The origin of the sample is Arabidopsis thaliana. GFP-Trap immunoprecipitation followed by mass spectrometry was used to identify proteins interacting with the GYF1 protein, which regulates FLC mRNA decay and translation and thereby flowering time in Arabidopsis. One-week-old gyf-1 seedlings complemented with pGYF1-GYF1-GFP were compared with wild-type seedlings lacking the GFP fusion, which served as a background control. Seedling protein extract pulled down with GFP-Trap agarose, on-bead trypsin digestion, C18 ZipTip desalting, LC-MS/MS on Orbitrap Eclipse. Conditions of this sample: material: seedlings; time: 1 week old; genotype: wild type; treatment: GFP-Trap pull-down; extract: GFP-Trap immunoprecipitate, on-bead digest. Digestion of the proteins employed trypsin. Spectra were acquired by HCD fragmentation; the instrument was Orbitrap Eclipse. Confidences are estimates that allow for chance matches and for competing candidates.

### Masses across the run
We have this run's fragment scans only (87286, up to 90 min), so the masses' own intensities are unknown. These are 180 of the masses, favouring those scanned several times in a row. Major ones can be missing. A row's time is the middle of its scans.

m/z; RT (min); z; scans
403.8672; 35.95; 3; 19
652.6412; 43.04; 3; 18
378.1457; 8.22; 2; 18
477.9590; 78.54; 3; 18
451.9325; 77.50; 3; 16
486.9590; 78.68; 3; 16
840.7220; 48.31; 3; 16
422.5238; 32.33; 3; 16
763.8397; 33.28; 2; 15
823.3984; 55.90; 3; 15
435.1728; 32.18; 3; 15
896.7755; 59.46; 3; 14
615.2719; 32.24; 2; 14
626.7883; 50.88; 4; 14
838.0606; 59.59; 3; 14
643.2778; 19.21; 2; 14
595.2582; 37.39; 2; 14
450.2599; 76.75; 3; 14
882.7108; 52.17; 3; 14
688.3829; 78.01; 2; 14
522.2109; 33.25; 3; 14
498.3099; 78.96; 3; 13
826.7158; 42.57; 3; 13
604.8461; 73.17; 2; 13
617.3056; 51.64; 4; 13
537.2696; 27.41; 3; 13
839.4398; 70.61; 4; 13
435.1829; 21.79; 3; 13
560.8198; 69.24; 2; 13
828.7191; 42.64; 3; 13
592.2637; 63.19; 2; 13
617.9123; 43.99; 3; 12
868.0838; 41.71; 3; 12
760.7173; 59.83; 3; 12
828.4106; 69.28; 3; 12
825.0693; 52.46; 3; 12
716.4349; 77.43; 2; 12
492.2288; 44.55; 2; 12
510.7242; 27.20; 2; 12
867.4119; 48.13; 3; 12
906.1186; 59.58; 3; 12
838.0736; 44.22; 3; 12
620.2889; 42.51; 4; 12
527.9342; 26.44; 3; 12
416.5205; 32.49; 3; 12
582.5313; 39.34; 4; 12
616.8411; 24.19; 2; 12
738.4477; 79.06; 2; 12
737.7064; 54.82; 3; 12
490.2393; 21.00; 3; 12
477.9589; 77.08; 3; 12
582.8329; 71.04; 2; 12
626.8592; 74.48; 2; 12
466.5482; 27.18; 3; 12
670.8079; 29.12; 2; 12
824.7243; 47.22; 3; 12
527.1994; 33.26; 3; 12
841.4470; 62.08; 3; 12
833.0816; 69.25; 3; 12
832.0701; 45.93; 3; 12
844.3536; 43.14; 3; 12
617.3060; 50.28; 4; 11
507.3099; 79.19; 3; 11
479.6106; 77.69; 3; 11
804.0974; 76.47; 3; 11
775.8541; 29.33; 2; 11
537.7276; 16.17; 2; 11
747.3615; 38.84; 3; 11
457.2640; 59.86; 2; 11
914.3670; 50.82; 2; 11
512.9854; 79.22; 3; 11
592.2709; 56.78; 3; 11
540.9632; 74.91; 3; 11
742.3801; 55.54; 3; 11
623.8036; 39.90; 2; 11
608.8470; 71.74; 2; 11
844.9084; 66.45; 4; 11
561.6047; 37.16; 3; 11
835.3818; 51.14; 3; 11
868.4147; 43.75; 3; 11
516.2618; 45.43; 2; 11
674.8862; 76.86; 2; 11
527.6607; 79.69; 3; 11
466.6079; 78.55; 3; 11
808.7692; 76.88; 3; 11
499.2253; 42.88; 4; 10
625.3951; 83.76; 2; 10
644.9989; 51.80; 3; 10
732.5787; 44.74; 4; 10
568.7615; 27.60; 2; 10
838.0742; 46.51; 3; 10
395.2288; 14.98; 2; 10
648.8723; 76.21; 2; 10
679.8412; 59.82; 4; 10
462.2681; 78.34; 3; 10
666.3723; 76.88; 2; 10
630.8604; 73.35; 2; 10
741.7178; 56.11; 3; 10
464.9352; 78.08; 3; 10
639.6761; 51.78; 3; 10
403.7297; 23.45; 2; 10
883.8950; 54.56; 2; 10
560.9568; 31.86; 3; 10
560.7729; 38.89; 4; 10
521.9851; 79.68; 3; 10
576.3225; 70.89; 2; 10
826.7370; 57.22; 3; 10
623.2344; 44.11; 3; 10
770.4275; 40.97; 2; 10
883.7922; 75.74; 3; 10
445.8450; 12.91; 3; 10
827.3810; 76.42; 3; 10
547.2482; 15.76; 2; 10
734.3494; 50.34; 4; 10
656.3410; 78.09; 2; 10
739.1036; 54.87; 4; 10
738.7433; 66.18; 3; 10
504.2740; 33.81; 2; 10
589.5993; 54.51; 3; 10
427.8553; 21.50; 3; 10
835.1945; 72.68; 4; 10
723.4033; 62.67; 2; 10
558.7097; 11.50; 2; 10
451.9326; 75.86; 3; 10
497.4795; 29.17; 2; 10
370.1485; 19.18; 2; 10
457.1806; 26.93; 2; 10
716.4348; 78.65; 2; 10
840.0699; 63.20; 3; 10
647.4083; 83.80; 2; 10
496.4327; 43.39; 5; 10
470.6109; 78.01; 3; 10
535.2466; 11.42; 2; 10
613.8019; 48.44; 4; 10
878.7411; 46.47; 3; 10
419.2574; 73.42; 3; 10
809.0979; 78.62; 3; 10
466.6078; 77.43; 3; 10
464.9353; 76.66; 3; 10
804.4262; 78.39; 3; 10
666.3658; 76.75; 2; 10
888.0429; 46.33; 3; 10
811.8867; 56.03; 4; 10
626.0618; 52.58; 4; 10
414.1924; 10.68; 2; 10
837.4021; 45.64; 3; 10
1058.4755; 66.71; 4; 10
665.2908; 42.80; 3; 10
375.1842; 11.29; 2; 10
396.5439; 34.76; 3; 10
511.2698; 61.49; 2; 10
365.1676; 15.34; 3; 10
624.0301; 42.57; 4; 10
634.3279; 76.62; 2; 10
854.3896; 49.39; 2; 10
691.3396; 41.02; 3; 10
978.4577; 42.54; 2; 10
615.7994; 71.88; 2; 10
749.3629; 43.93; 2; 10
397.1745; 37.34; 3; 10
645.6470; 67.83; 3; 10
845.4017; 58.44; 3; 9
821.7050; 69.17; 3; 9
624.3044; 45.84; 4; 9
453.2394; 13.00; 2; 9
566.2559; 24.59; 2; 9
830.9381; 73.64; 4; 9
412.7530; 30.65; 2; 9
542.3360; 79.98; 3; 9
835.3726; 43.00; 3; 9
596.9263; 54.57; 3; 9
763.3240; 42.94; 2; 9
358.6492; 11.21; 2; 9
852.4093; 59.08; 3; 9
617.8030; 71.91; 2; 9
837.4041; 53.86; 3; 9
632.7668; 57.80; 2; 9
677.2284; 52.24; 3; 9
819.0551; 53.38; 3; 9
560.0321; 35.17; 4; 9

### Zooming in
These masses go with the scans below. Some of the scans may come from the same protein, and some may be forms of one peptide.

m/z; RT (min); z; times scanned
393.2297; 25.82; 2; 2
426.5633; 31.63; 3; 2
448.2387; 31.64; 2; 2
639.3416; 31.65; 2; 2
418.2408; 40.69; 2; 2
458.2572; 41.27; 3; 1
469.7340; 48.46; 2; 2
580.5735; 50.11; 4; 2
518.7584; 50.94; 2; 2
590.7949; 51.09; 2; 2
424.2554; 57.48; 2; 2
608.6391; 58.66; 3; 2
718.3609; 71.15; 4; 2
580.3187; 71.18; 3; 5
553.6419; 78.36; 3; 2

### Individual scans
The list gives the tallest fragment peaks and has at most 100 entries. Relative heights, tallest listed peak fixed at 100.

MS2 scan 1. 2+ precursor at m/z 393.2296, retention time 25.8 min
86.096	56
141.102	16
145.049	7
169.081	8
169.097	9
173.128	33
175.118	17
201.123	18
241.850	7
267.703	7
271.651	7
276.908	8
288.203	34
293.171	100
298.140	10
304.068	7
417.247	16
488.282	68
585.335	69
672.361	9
Assignment: LSPAELR (99%)
Protein: ATP sulfurylase 1, chloroplastic (APS1, Q9LIK9)
Fragment matches: [(86.096, "Imm-L/I"), (141.102, "internal PA-CO"), (169.097, "internal PA"), (173.128, "a2"), (175.118, "y1"), (201.123, "b2"), (288.203, "y2"), (293.171, "y5++"), (298.140, "internal PAE"), (417.247, "y3"), (488.282, "y4"), (585.335, "y5"), (672.361, "y6")]

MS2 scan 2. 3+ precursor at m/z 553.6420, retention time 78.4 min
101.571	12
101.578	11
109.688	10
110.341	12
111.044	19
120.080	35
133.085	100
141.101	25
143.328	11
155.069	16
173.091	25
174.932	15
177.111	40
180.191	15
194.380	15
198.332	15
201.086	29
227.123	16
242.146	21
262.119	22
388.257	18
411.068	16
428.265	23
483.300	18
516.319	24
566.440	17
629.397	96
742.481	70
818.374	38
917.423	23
Assignment: AEGGFLGADVILQQLK (90%)
Protein: Aminomethyltransferase, mitochondrial (GDCST, O65396)
Fragment matches: [(120.080, "Imm-F"), (173.091, "a2"), (201.086, "b2"), (262.119, "internal GGF"), (388.257, "y3"), (516.319, "y4"), (629.397, "y5"), (742.481, "y6"), (818.374, "b9"), (917.423, "b10")]

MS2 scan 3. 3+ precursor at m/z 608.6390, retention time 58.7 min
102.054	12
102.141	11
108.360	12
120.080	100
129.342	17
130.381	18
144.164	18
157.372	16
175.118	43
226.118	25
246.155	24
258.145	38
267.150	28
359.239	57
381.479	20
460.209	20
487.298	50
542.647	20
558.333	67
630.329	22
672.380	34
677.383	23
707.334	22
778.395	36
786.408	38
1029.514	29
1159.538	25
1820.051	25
Assignment: SGIATAFFNENNAQLAR (99%)
Protein: DEAD-box ATP-dependent RNA helicase 11 (RH11, Q8LA13)
Fragment matches: [(102.054, "Imm-E"), (120.080, "Imm-F"), (175.118, "y1"), (246.155, "y2"), (258.145, "b3"), (359.239, "y3"), (487.298, "y4"), (558.333, "y5"), (630.329, "b7-H2O"), (672.380, "y6"), (786.408, "y7"), (1029.514, "y9"), (1159.538, "y10-NH3")]

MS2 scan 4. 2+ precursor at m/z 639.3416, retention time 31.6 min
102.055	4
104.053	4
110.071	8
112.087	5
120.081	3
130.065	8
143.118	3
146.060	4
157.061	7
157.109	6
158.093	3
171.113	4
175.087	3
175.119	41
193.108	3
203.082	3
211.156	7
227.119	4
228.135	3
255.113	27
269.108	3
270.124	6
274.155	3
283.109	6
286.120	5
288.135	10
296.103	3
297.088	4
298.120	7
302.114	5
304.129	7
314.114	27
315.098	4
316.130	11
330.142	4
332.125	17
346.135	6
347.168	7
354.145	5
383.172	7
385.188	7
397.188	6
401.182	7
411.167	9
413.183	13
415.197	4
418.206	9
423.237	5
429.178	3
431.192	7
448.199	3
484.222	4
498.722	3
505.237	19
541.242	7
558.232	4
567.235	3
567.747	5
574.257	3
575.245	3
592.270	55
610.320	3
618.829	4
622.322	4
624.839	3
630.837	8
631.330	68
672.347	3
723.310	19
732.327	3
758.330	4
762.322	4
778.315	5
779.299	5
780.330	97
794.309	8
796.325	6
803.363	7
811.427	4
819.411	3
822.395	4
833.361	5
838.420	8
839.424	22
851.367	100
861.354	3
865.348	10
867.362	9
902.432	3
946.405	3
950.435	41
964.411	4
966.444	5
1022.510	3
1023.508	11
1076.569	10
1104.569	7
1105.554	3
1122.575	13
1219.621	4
Assignment: RVGFFSSGPPAR (90%)
Protein: Aminomethyltransferase, mitochondrial (GDCST, O65396)
Fragment matches: [(112.087, "Imm-R-NH3"), (120.081, "Imm-F"), (157.109, "y1-H2O"), (158.093, "y1-NH3"), (175.119, "y1"), (423.237, "y4-NH3"), (630.837, "precursor-NH3++"), (838.420, "b8"), (1022.510, "y10"), (1104.569, "y11-NH3")]

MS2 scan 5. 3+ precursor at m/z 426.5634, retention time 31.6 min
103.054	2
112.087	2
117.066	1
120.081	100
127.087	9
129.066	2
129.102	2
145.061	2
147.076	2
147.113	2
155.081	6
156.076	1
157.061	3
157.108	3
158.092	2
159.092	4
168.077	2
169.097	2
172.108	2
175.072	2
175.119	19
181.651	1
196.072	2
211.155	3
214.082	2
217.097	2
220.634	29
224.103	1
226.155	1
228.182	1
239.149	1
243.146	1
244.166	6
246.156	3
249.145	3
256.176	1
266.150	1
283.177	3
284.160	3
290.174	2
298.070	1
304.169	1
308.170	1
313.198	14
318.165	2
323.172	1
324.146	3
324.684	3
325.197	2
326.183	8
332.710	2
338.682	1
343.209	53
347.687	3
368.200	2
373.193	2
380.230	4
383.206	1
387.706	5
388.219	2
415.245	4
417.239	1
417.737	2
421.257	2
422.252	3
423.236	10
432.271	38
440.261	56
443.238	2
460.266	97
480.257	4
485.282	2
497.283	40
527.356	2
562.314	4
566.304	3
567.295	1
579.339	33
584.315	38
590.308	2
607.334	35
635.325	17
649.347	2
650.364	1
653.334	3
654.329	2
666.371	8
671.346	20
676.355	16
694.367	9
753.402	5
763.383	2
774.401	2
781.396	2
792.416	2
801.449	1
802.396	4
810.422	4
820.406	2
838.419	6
Assignment: RVGFFSSGPPAR (99%)
Protein: Aminomethyltransferase, mitochondrial (GDCST, O65396)
Fragment matches: [(112.087, "Imm-R-NH3"), (117.066, "internal SG-CO"), (120.081, "b2-NH3++"), (127.087, "internal GP-CO"), (145.061, "internal SG"), (147.076, "internal SS-CO"), (155.081, "internal GP"), (157.061, "internal SS-H2O"), (157.108, "y1-H2O"), (158.092, "y1-NH3"), (169.097, "internal PA"), (172.108, "y3++"), (175.072, "internal SS"), (175.119, "y1"), (220.634, "y4++"), (228.182, "a2"), (239.149, "b2-NH3"), (246.156, "y2"), (249.145, "y5++"), (256.176, "b2"), (266.150, "internal PPA"), (304.169, "b5++"), (313.198, "b3"), (323.172, "internal GPPA"), (325.197, "y3-H2O"), (326.183, "y3-NH3"), (338.682, "b6-H2O++"), (343.209, "y3"), (347.687, "b6++"), (422.252, "y4-H2O"), (423.236, "y4-NH3"), (432.271, "a4"), (440.261, "y4"), (443.238, "b4-NH3"), (460.266, "b4"), (480.257, "y5-NH3"), (497.283, "y5"), (566.304, "y6-H2O"), (579.339, "a5"), (584.315, "y6"), (590.308, "b5-NH3"), (607.334, "b5"), (653.334, "y7-H2O"), (666.371, "a6"), (671.346, "y7"), (676.355, "b6-H2O"), (694.367, "b6"), (753.402, "a7"), (763.383, "b7-H2O"), (781.396, "b7"), (810.422, "a8"), (820.406, "b8-H2O"), (838.419, "b8")]

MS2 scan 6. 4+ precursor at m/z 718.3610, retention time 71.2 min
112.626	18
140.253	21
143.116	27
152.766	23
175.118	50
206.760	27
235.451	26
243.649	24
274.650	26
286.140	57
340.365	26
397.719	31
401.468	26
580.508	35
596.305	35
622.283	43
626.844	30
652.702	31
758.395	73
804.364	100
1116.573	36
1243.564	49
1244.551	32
Assignment: GLDIPHVAHVVNFDLPNDIDDYVHR (60%)
Protein: DEAD-box ATP-dependent RNA helicase 11 (RH11, Q8LA13) (or a close relative), if the peptide is right
Fragment matches: [(143.116, "a2"), (175.118, "y1"), (286.140, "b3"), (622.283, "y10++"), (626.844, "b12++"), (804.364, "y6"), (1243.564, "y10")]

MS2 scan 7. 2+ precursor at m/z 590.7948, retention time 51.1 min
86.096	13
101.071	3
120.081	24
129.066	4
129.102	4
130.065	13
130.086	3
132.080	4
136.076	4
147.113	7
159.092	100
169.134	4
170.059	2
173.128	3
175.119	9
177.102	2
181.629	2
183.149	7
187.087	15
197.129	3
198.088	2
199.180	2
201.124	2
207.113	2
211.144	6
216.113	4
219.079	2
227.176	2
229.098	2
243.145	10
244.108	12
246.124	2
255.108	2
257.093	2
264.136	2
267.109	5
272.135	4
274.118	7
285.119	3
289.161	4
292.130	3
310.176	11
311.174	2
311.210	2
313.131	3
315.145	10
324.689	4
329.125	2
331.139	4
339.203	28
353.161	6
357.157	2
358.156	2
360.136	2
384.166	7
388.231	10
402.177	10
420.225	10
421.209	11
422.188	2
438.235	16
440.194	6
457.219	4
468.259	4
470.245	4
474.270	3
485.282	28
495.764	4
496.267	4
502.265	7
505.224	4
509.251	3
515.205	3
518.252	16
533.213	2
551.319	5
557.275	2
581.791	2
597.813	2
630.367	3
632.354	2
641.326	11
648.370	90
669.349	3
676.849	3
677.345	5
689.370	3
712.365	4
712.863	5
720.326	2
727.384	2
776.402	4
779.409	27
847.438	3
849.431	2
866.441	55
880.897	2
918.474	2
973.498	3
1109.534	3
Assignment: AGWSMPIQYK (99%)
Protein: Aminomethyltransferase, mitochondrial (GDCST, O65396)
Fragment matches: [(86.096, "Imm-L/I"), (101.071, "a2"), (129.066, "b2"), (129.102, "y1-H2O"), (130.086, "y1-NH3"), (136.076, "Imm-Y"), (147.113, "y1"), (159.092, "Imm-W"), (183.149, "internal PI-CO"), (211.144, "internal PI"), (216.113, "internal GW-CO"), (219.079, "internal SM"), (229.098, "internal MP"), (244.108, "internal GW"), (246.124, "internal WS-CO"), (264.136, "internal QY-CO"), (274.118, "internal WS"), (292.130, "internal QY"), (310.176, "y2"), (313.131, "internal GWS-H2O"), (315.145, "b3"), (324.689, "y5++"), (331.139, "internal GWS"), (339.203, "internal PIQ"), (384.166, "b4-H2O"), (402.177, "b4"), (420.225, "y3-H2O"), (421.209, "y3-NH3"), (438.235, "y3"), (470.245, "internal MPIQ"), (502.265, "internal PIQY"), (505.224, "a5"), (515.205, "b5-H2O"), (518.252, "y8-NH3++"), (533.213, "b5"), (551.319, "y4"), (581.791, "precursor-H2O++"), (648.370, "y5"), (779.409, "y6"), (866.441, "y7"), (1109.534, "y9")]

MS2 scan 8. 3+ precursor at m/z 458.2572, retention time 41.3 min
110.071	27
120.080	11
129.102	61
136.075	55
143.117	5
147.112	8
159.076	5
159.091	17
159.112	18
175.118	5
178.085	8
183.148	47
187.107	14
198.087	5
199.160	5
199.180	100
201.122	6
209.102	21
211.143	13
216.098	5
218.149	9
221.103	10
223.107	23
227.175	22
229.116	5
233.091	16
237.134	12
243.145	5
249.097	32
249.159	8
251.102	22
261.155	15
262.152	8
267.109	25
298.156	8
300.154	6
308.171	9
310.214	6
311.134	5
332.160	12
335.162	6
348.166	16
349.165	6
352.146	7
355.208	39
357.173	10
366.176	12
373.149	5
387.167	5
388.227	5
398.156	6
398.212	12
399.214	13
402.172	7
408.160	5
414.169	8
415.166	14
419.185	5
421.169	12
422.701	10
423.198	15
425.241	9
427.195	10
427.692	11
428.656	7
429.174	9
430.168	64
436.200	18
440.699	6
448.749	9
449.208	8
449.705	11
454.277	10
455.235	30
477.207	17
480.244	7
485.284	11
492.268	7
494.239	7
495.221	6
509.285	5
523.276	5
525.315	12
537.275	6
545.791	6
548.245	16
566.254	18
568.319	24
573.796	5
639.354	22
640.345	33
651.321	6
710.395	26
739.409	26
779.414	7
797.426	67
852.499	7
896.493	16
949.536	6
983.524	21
Assignment: LIYSVSAALGHNK (99%)
Protein: Histone deacetylase 14, chloroplastic (HDA14, Q941D6)
Fragment matches: [(110.071, "Imm-H"), (129.102, "y1-H2O"), (136.075, "Imm-Y"), (147.112, "y1"), (199.180, "a2"), (227.175, "b2"), (243.145, "y2-H2O"), (261.155, "y2"), (308.171, "internal LGH"), (398.212, "y3"), (399.214, "y8++"), (448.749, "y9++"), (455.235, "y4"), (492.268, "y10++"), (568.319, "y5"), (573.796, "y11++"), (639.354, "y6"), (710.395, "y7"), (779.414, "y8-H2O"), (797.426, "y8"), (896.493, "y9"), (983.524, "y10")]
Probably mixed in: EHVEAWKPIVDAVHAK (4+, m/z 458.00): y2 218.149, b2 267.109, y3 355.208, b3 366.176, y4 454.277, b4 495.221, y5 525.315, b5 566.254, y7 739.409

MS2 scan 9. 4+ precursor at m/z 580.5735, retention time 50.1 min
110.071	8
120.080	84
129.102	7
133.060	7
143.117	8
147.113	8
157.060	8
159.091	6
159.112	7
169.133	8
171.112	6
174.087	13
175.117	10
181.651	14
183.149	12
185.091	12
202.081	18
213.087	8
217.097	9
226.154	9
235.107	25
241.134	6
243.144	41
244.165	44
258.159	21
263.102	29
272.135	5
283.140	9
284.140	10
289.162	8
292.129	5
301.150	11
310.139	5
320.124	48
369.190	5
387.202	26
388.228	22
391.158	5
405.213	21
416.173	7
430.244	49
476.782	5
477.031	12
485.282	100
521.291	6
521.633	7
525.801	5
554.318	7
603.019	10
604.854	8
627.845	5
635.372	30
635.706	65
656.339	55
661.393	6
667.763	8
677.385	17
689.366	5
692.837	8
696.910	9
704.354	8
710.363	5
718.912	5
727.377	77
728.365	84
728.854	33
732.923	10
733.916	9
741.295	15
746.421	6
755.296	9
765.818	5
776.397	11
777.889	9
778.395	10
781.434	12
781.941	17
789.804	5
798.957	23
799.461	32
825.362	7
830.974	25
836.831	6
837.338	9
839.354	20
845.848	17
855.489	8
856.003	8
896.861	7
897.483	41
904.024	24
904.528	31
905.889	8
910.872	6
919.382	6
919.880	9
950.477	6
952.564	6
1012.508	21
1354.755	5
Assignment: NSVDPPIGFALIRPPGHHAVPK (99%)
Protein: Histone deacetylase 14, chloroplastic (HDA14, Q941D6)
Fragment matches: [(110.071, "Imm-H"), (120.080, "Imm-F"), (129.102, "y1-H2O"), (147.113, "y1"), (174.087, "a2"), (202.081, "b2"), (226.154, "y2-H2O"), (244.165, "y2"), (283.140, "b3-H2O"), (301.150, "b3"), (416.173, "b4"), (603.019, "y17+++"), (604.854, "y11++"), (635.372, "y18+++"), (635.706, "y18+++ M+1"), (661.393, "y12++"), (696.910, "y13++"), (798.957, "y15++"), (799.461, "y15++ M+1"), (855.489, "y16++"), (904.024, "y17++"), (904.528, "y17++ M+1"), (952.564, "y18++")]
Probably mixed in: FDGIAPEPWK (2+, m/z 580.29): b2 263.102, b3 320.124, y3 430.244, y5 656.339, y6 727.377, y8 897.483, y9 1012.508

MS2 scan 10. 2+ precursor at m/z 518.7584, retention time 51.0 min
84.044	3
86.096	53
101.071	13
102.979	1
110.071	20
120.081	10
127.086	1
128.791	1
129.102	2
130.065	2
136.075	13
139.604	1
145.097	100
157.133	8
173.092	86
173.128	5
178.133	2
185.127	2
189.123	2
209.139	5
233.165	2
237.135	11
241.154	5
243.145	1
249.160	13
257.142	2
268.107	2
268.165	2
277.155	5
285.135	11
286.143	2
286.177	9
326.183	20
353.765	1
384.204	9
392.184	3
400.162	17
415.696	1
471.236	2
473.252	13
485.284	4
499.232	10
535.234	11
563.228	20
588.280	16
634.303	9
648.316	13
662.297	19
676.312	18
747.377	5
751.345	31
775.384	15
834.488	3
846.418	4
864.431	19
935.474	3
Assignment: TALYDFHVA (99%)
Protein: Aminomethyltransferase, mitochondrial (GDCST, O65396)
Fragment matches: [(86.096, "Imm-L/I"), (110.071, "Imm-H"), (120.081, "Imm-F"), (136.075, "Imm-Y"), (145.097, "a2"), (157.133, "internal AL-CO"), (173.092, "b2"), (185.127, "internal AL"), (189.123, "y2"), (209.139, "internal HV-CO"), (237.135, "internal HV"), (249.160, "internal LY-CO"), (257.142, "internal FH-CO"), (268.165, "b3-H2O"), (277.155, "internal LY"), (285.135, "internal FH"), (286.177, "b3"), (326.183, "y3"), (384.204, "internal FHV"), (392.184, "internal LYD"), (400.162, "internal DFH"), (415.696, "b7-H2O++"), (473.252, "y4"), (499.232, "internal DFHV"), (563.228, "internal YDFH"), (588.280, "y5"), (751.345, "y6"), (846.418, "y7-H2O"), (864.431, "y7"), (935.474, "y8")]

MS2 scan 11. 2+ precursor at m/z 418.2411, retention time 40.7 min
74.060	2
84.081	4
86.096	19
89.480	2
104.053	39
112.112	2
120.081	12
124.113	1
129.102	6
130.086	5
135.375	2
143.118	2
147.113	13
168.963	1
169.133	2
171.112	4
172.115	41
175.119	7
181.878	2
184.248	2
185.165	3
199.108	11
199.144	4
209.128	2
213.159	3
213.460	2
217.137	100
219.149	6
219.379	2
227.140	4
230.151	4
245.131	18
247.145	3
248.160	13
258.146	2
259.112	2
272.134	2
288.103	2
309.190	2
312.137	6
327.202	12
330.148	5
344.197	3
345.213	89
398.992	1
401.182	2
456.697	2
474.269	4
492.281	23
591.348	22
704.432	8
Assignment: MIVFPTK (99%)
Protein: Probable 6-phosphogluconolactonase 5 (PGL5, Q8LEV7)
Fragment matches: [(74.060, "Imm-T"), (84.081, "Imm-K-NH3"), (86.096, "Imm-L/I"), (104.053, "Imm-M"), (120.081, "Imm-F"), (129.102, "y1-H2O"), (130.086, "y1-NH3"), (147.113, "y1"), (171.112, "internal PT-CO"), (185.165, "internal IV-CO"), (199.108, "internal PT"), (213.159, "internal IV"), (217.137, "a2"), (219.149, "internal VF-CO"), (230.151, "y2-H2O"), (245.131, "b2"), (247.145, "internal VF"), (248.160, "y2"), (327.202, "y3-H2O"), (344.197, "b3"), (345.213, "y3"), (474.269, "y4-H2O"), (492.281, "y4"), (591.348, "y5"), (704.432, "y6")]

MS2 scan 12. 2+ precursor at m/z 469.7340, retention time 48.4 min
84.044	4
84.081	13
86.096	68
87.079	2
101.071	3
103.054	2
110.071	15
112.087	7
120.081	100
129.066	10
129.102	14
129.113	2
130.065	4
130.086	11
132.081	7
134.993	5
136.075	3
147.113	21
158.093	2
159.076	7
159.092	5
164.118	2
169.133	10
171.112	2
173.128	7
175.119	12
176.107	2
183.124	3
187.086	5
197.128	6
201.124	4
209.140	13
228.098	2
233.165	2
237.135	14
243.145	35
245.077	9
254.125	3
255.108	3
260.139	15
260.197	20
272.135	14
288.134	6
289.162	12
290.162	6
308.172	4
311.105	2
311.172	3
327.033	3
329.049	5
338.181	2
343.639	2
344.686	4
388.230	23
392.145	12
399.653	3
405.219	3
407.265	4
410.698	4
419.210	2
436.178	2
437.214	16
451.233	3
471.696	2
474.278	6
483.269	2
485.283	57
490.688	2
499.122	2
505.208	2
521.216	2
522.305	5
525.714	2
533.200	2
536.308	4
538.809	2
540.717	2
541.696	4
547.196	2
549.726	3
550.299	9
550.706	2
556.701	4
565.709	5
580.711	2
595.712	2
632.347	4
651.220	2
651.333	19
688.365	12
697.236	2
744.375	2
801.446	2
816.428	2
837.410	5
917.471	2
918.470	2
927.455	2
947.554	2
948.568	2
Assignment: TWDEFIK (99%)
Protein: Proline--tRNA ligase, cytoplasmic (At3g62120, Q9M1R2)
Fragment matches: [(84.044, "Imm-E-H2O"), (84.081, "Imm-K-NH3"), (86.096, "Imm-L/I"), (120.081, "Imm-F"), (129.102, "y1-H2O"), (130.086, "y1-NH3"), (147.113, "y1"), (159.092, "Imm-W"), (260.139, "a2"), (260.197, "y2"), (288.134, "b2"), (392.145, "internal DEF"), (407.265, "y3"), (410.698, "y6-NH3++"), (419.210, "y6++"), (536.308, "y4"), (651.333, "y5"), (837.410, "y6")]

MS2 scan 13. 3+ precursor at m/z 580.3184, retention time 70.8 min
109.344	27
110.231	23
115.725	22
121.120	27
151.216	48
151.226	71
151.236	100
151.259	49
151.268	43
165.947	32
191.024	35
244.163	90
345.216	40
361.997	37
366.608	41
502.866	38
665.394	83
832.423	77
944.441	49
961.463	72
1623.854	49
Assignment: VPAIVNALEMNELTPK (90%)
Protein: Histone deacetylase 14, chloroplastic (HDA14, Q941D6)
Fragment matches: [(244.163, "y2"), (345.216, "y3"), (665.394, "b7"), (832.423, "y7"), (944.441, "y8-NH3"), (961.463, "y8")]

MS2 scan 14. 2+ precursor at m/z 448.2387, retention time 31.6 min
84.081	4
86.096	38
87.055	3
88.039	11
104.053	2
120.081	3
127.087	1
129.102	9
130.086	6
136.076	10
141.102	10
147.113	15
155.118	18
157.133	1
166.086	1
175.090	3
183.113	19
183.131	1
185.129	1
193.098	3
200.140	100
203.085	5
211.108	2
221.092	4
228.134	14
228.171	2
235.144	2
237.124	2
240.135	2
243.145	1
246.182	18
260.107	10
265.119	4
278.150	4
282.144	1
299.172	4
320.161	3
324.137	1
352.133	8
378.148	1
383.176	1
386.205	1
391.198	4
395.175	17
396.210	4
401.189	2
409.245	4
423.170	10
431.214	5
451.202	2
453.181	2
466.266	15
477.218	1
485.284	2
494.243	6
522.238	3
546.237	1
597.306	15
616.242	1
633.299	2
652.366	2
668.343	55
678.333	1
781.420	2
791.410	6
Assignment: NIAMGYVK (99%)
Protein: Aminomethyltransferase, mitochondrial (GDCST, O65396)
Fragment matches: [(84.081, "Imm-K-NH3"), (86.096, "Imm-L/I"), (87.055, "a1"), (104.053, "Imm-M"), (129.102, "y1-H2O"), (130.086, "y1-NH3"), (136.076, "Imm-Y"), (147.113, "y1"), (157.133, "internal IA-CO"), (175.090, "internal AM-CO"), (185.129, "internal IA"), (193.098, "internal GY-CO"), (200.140, "a2"), (203.085, "internal AM"), (211.108, "b2-NH3"), (221.092, "internal GY"), (228.134, "b2"), (228.171, "y2-H2O"), (246.182, "y2"), (260.107, "internal AMG"), (282.144, "b3-NH3"), (299.172, "b3"), (320.161, "internal GYV"), (352.133, "internal MGY"), (409.245, "y3"), (423.170, "internal AMGY"), (451.202, "internal MGYV"), (466.266, "y4"), (597.306, "y5"), (668.343, "y6")]

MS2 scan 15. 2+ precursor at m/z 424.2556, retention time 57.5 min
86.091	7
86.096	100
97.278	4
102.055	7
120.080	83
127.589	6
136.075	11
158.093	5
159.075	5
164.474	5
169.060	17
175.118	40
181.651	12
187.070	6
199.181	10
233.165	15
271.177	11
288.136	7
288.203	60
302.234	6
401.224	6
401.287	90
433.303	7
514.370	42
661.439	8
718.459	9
Assignment: EGFLLLR (99%)
Protein: Protein transport protein SEC24 A (SEC24A, Q9SFU0)
Fragment matches: [(86.096, "Imm-L/I"), (102.055, "a1"), (120.080, "Imm-F"), (158.093, "y1-NH3"), (159.075, "a2"), (169.060, "b2-H2O"), (175.118, "y1"), (187.070, "b2"), (271.177, "y2-NH3"), (288.203, "y2"), (401.287, "y3"), (514.370, "y4"), (661.439, "y5"), (718.459, "y6")]

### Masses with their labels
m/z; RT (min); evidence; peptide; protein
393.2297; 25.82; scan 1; LSPAELR; APS1
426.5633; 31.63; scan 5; RVGFFSSGPPAR; GDCST
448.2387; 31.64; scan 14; NIAMGYVK; GDCST
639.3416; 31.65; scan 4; RVGFFSSGPPAR; GDCST
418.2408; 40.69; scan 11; MIVFPTK; PGL5
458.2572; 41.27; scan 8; LIYSVSAALGHNK; HDA14
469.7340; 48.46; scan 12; TWDEFIK; At3g62120
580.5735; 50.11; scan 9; NSVDPPIGFALIRPPGHHAVPK; HDA14
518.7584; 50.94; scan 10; TALYDFHVA; GDCST
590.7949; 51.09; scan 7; AGWSMPIQYK; GDCST
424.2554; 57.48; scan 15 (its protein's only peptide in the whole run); EGFLLLR; SEC24A (rests on one peptide)
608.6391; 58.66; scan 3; SGIATAFFNENNAQLAR; RH11
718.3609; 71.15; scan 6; GLDIPHVAHVVNFDLPNDIDDYVHR (uncertain); RH11 (or a close relative), if the peptide is right
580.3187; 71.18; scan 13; VPAIVNALEMNELTPK; HDA14
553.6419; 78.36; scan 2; AEGGFLGADVILQQLK; GDCST

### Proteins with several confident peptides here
- Scans 2, 4, 5, 7, 10 and 14: 5 peptides of Aminomethyltransferase, mitochondrial (GDCST, O65396). These scans cover residues 39-47, 56-65, 303-318, 325-336 and 364-371 of its 408 residues.
- Scans 8, 9 and 13: 3 peptides of Histone deacetylase 14, chloroplastic (HDA14, Q941D6). These scans cover residues 65-77, 87-102 and 185-206 of its 423 residues.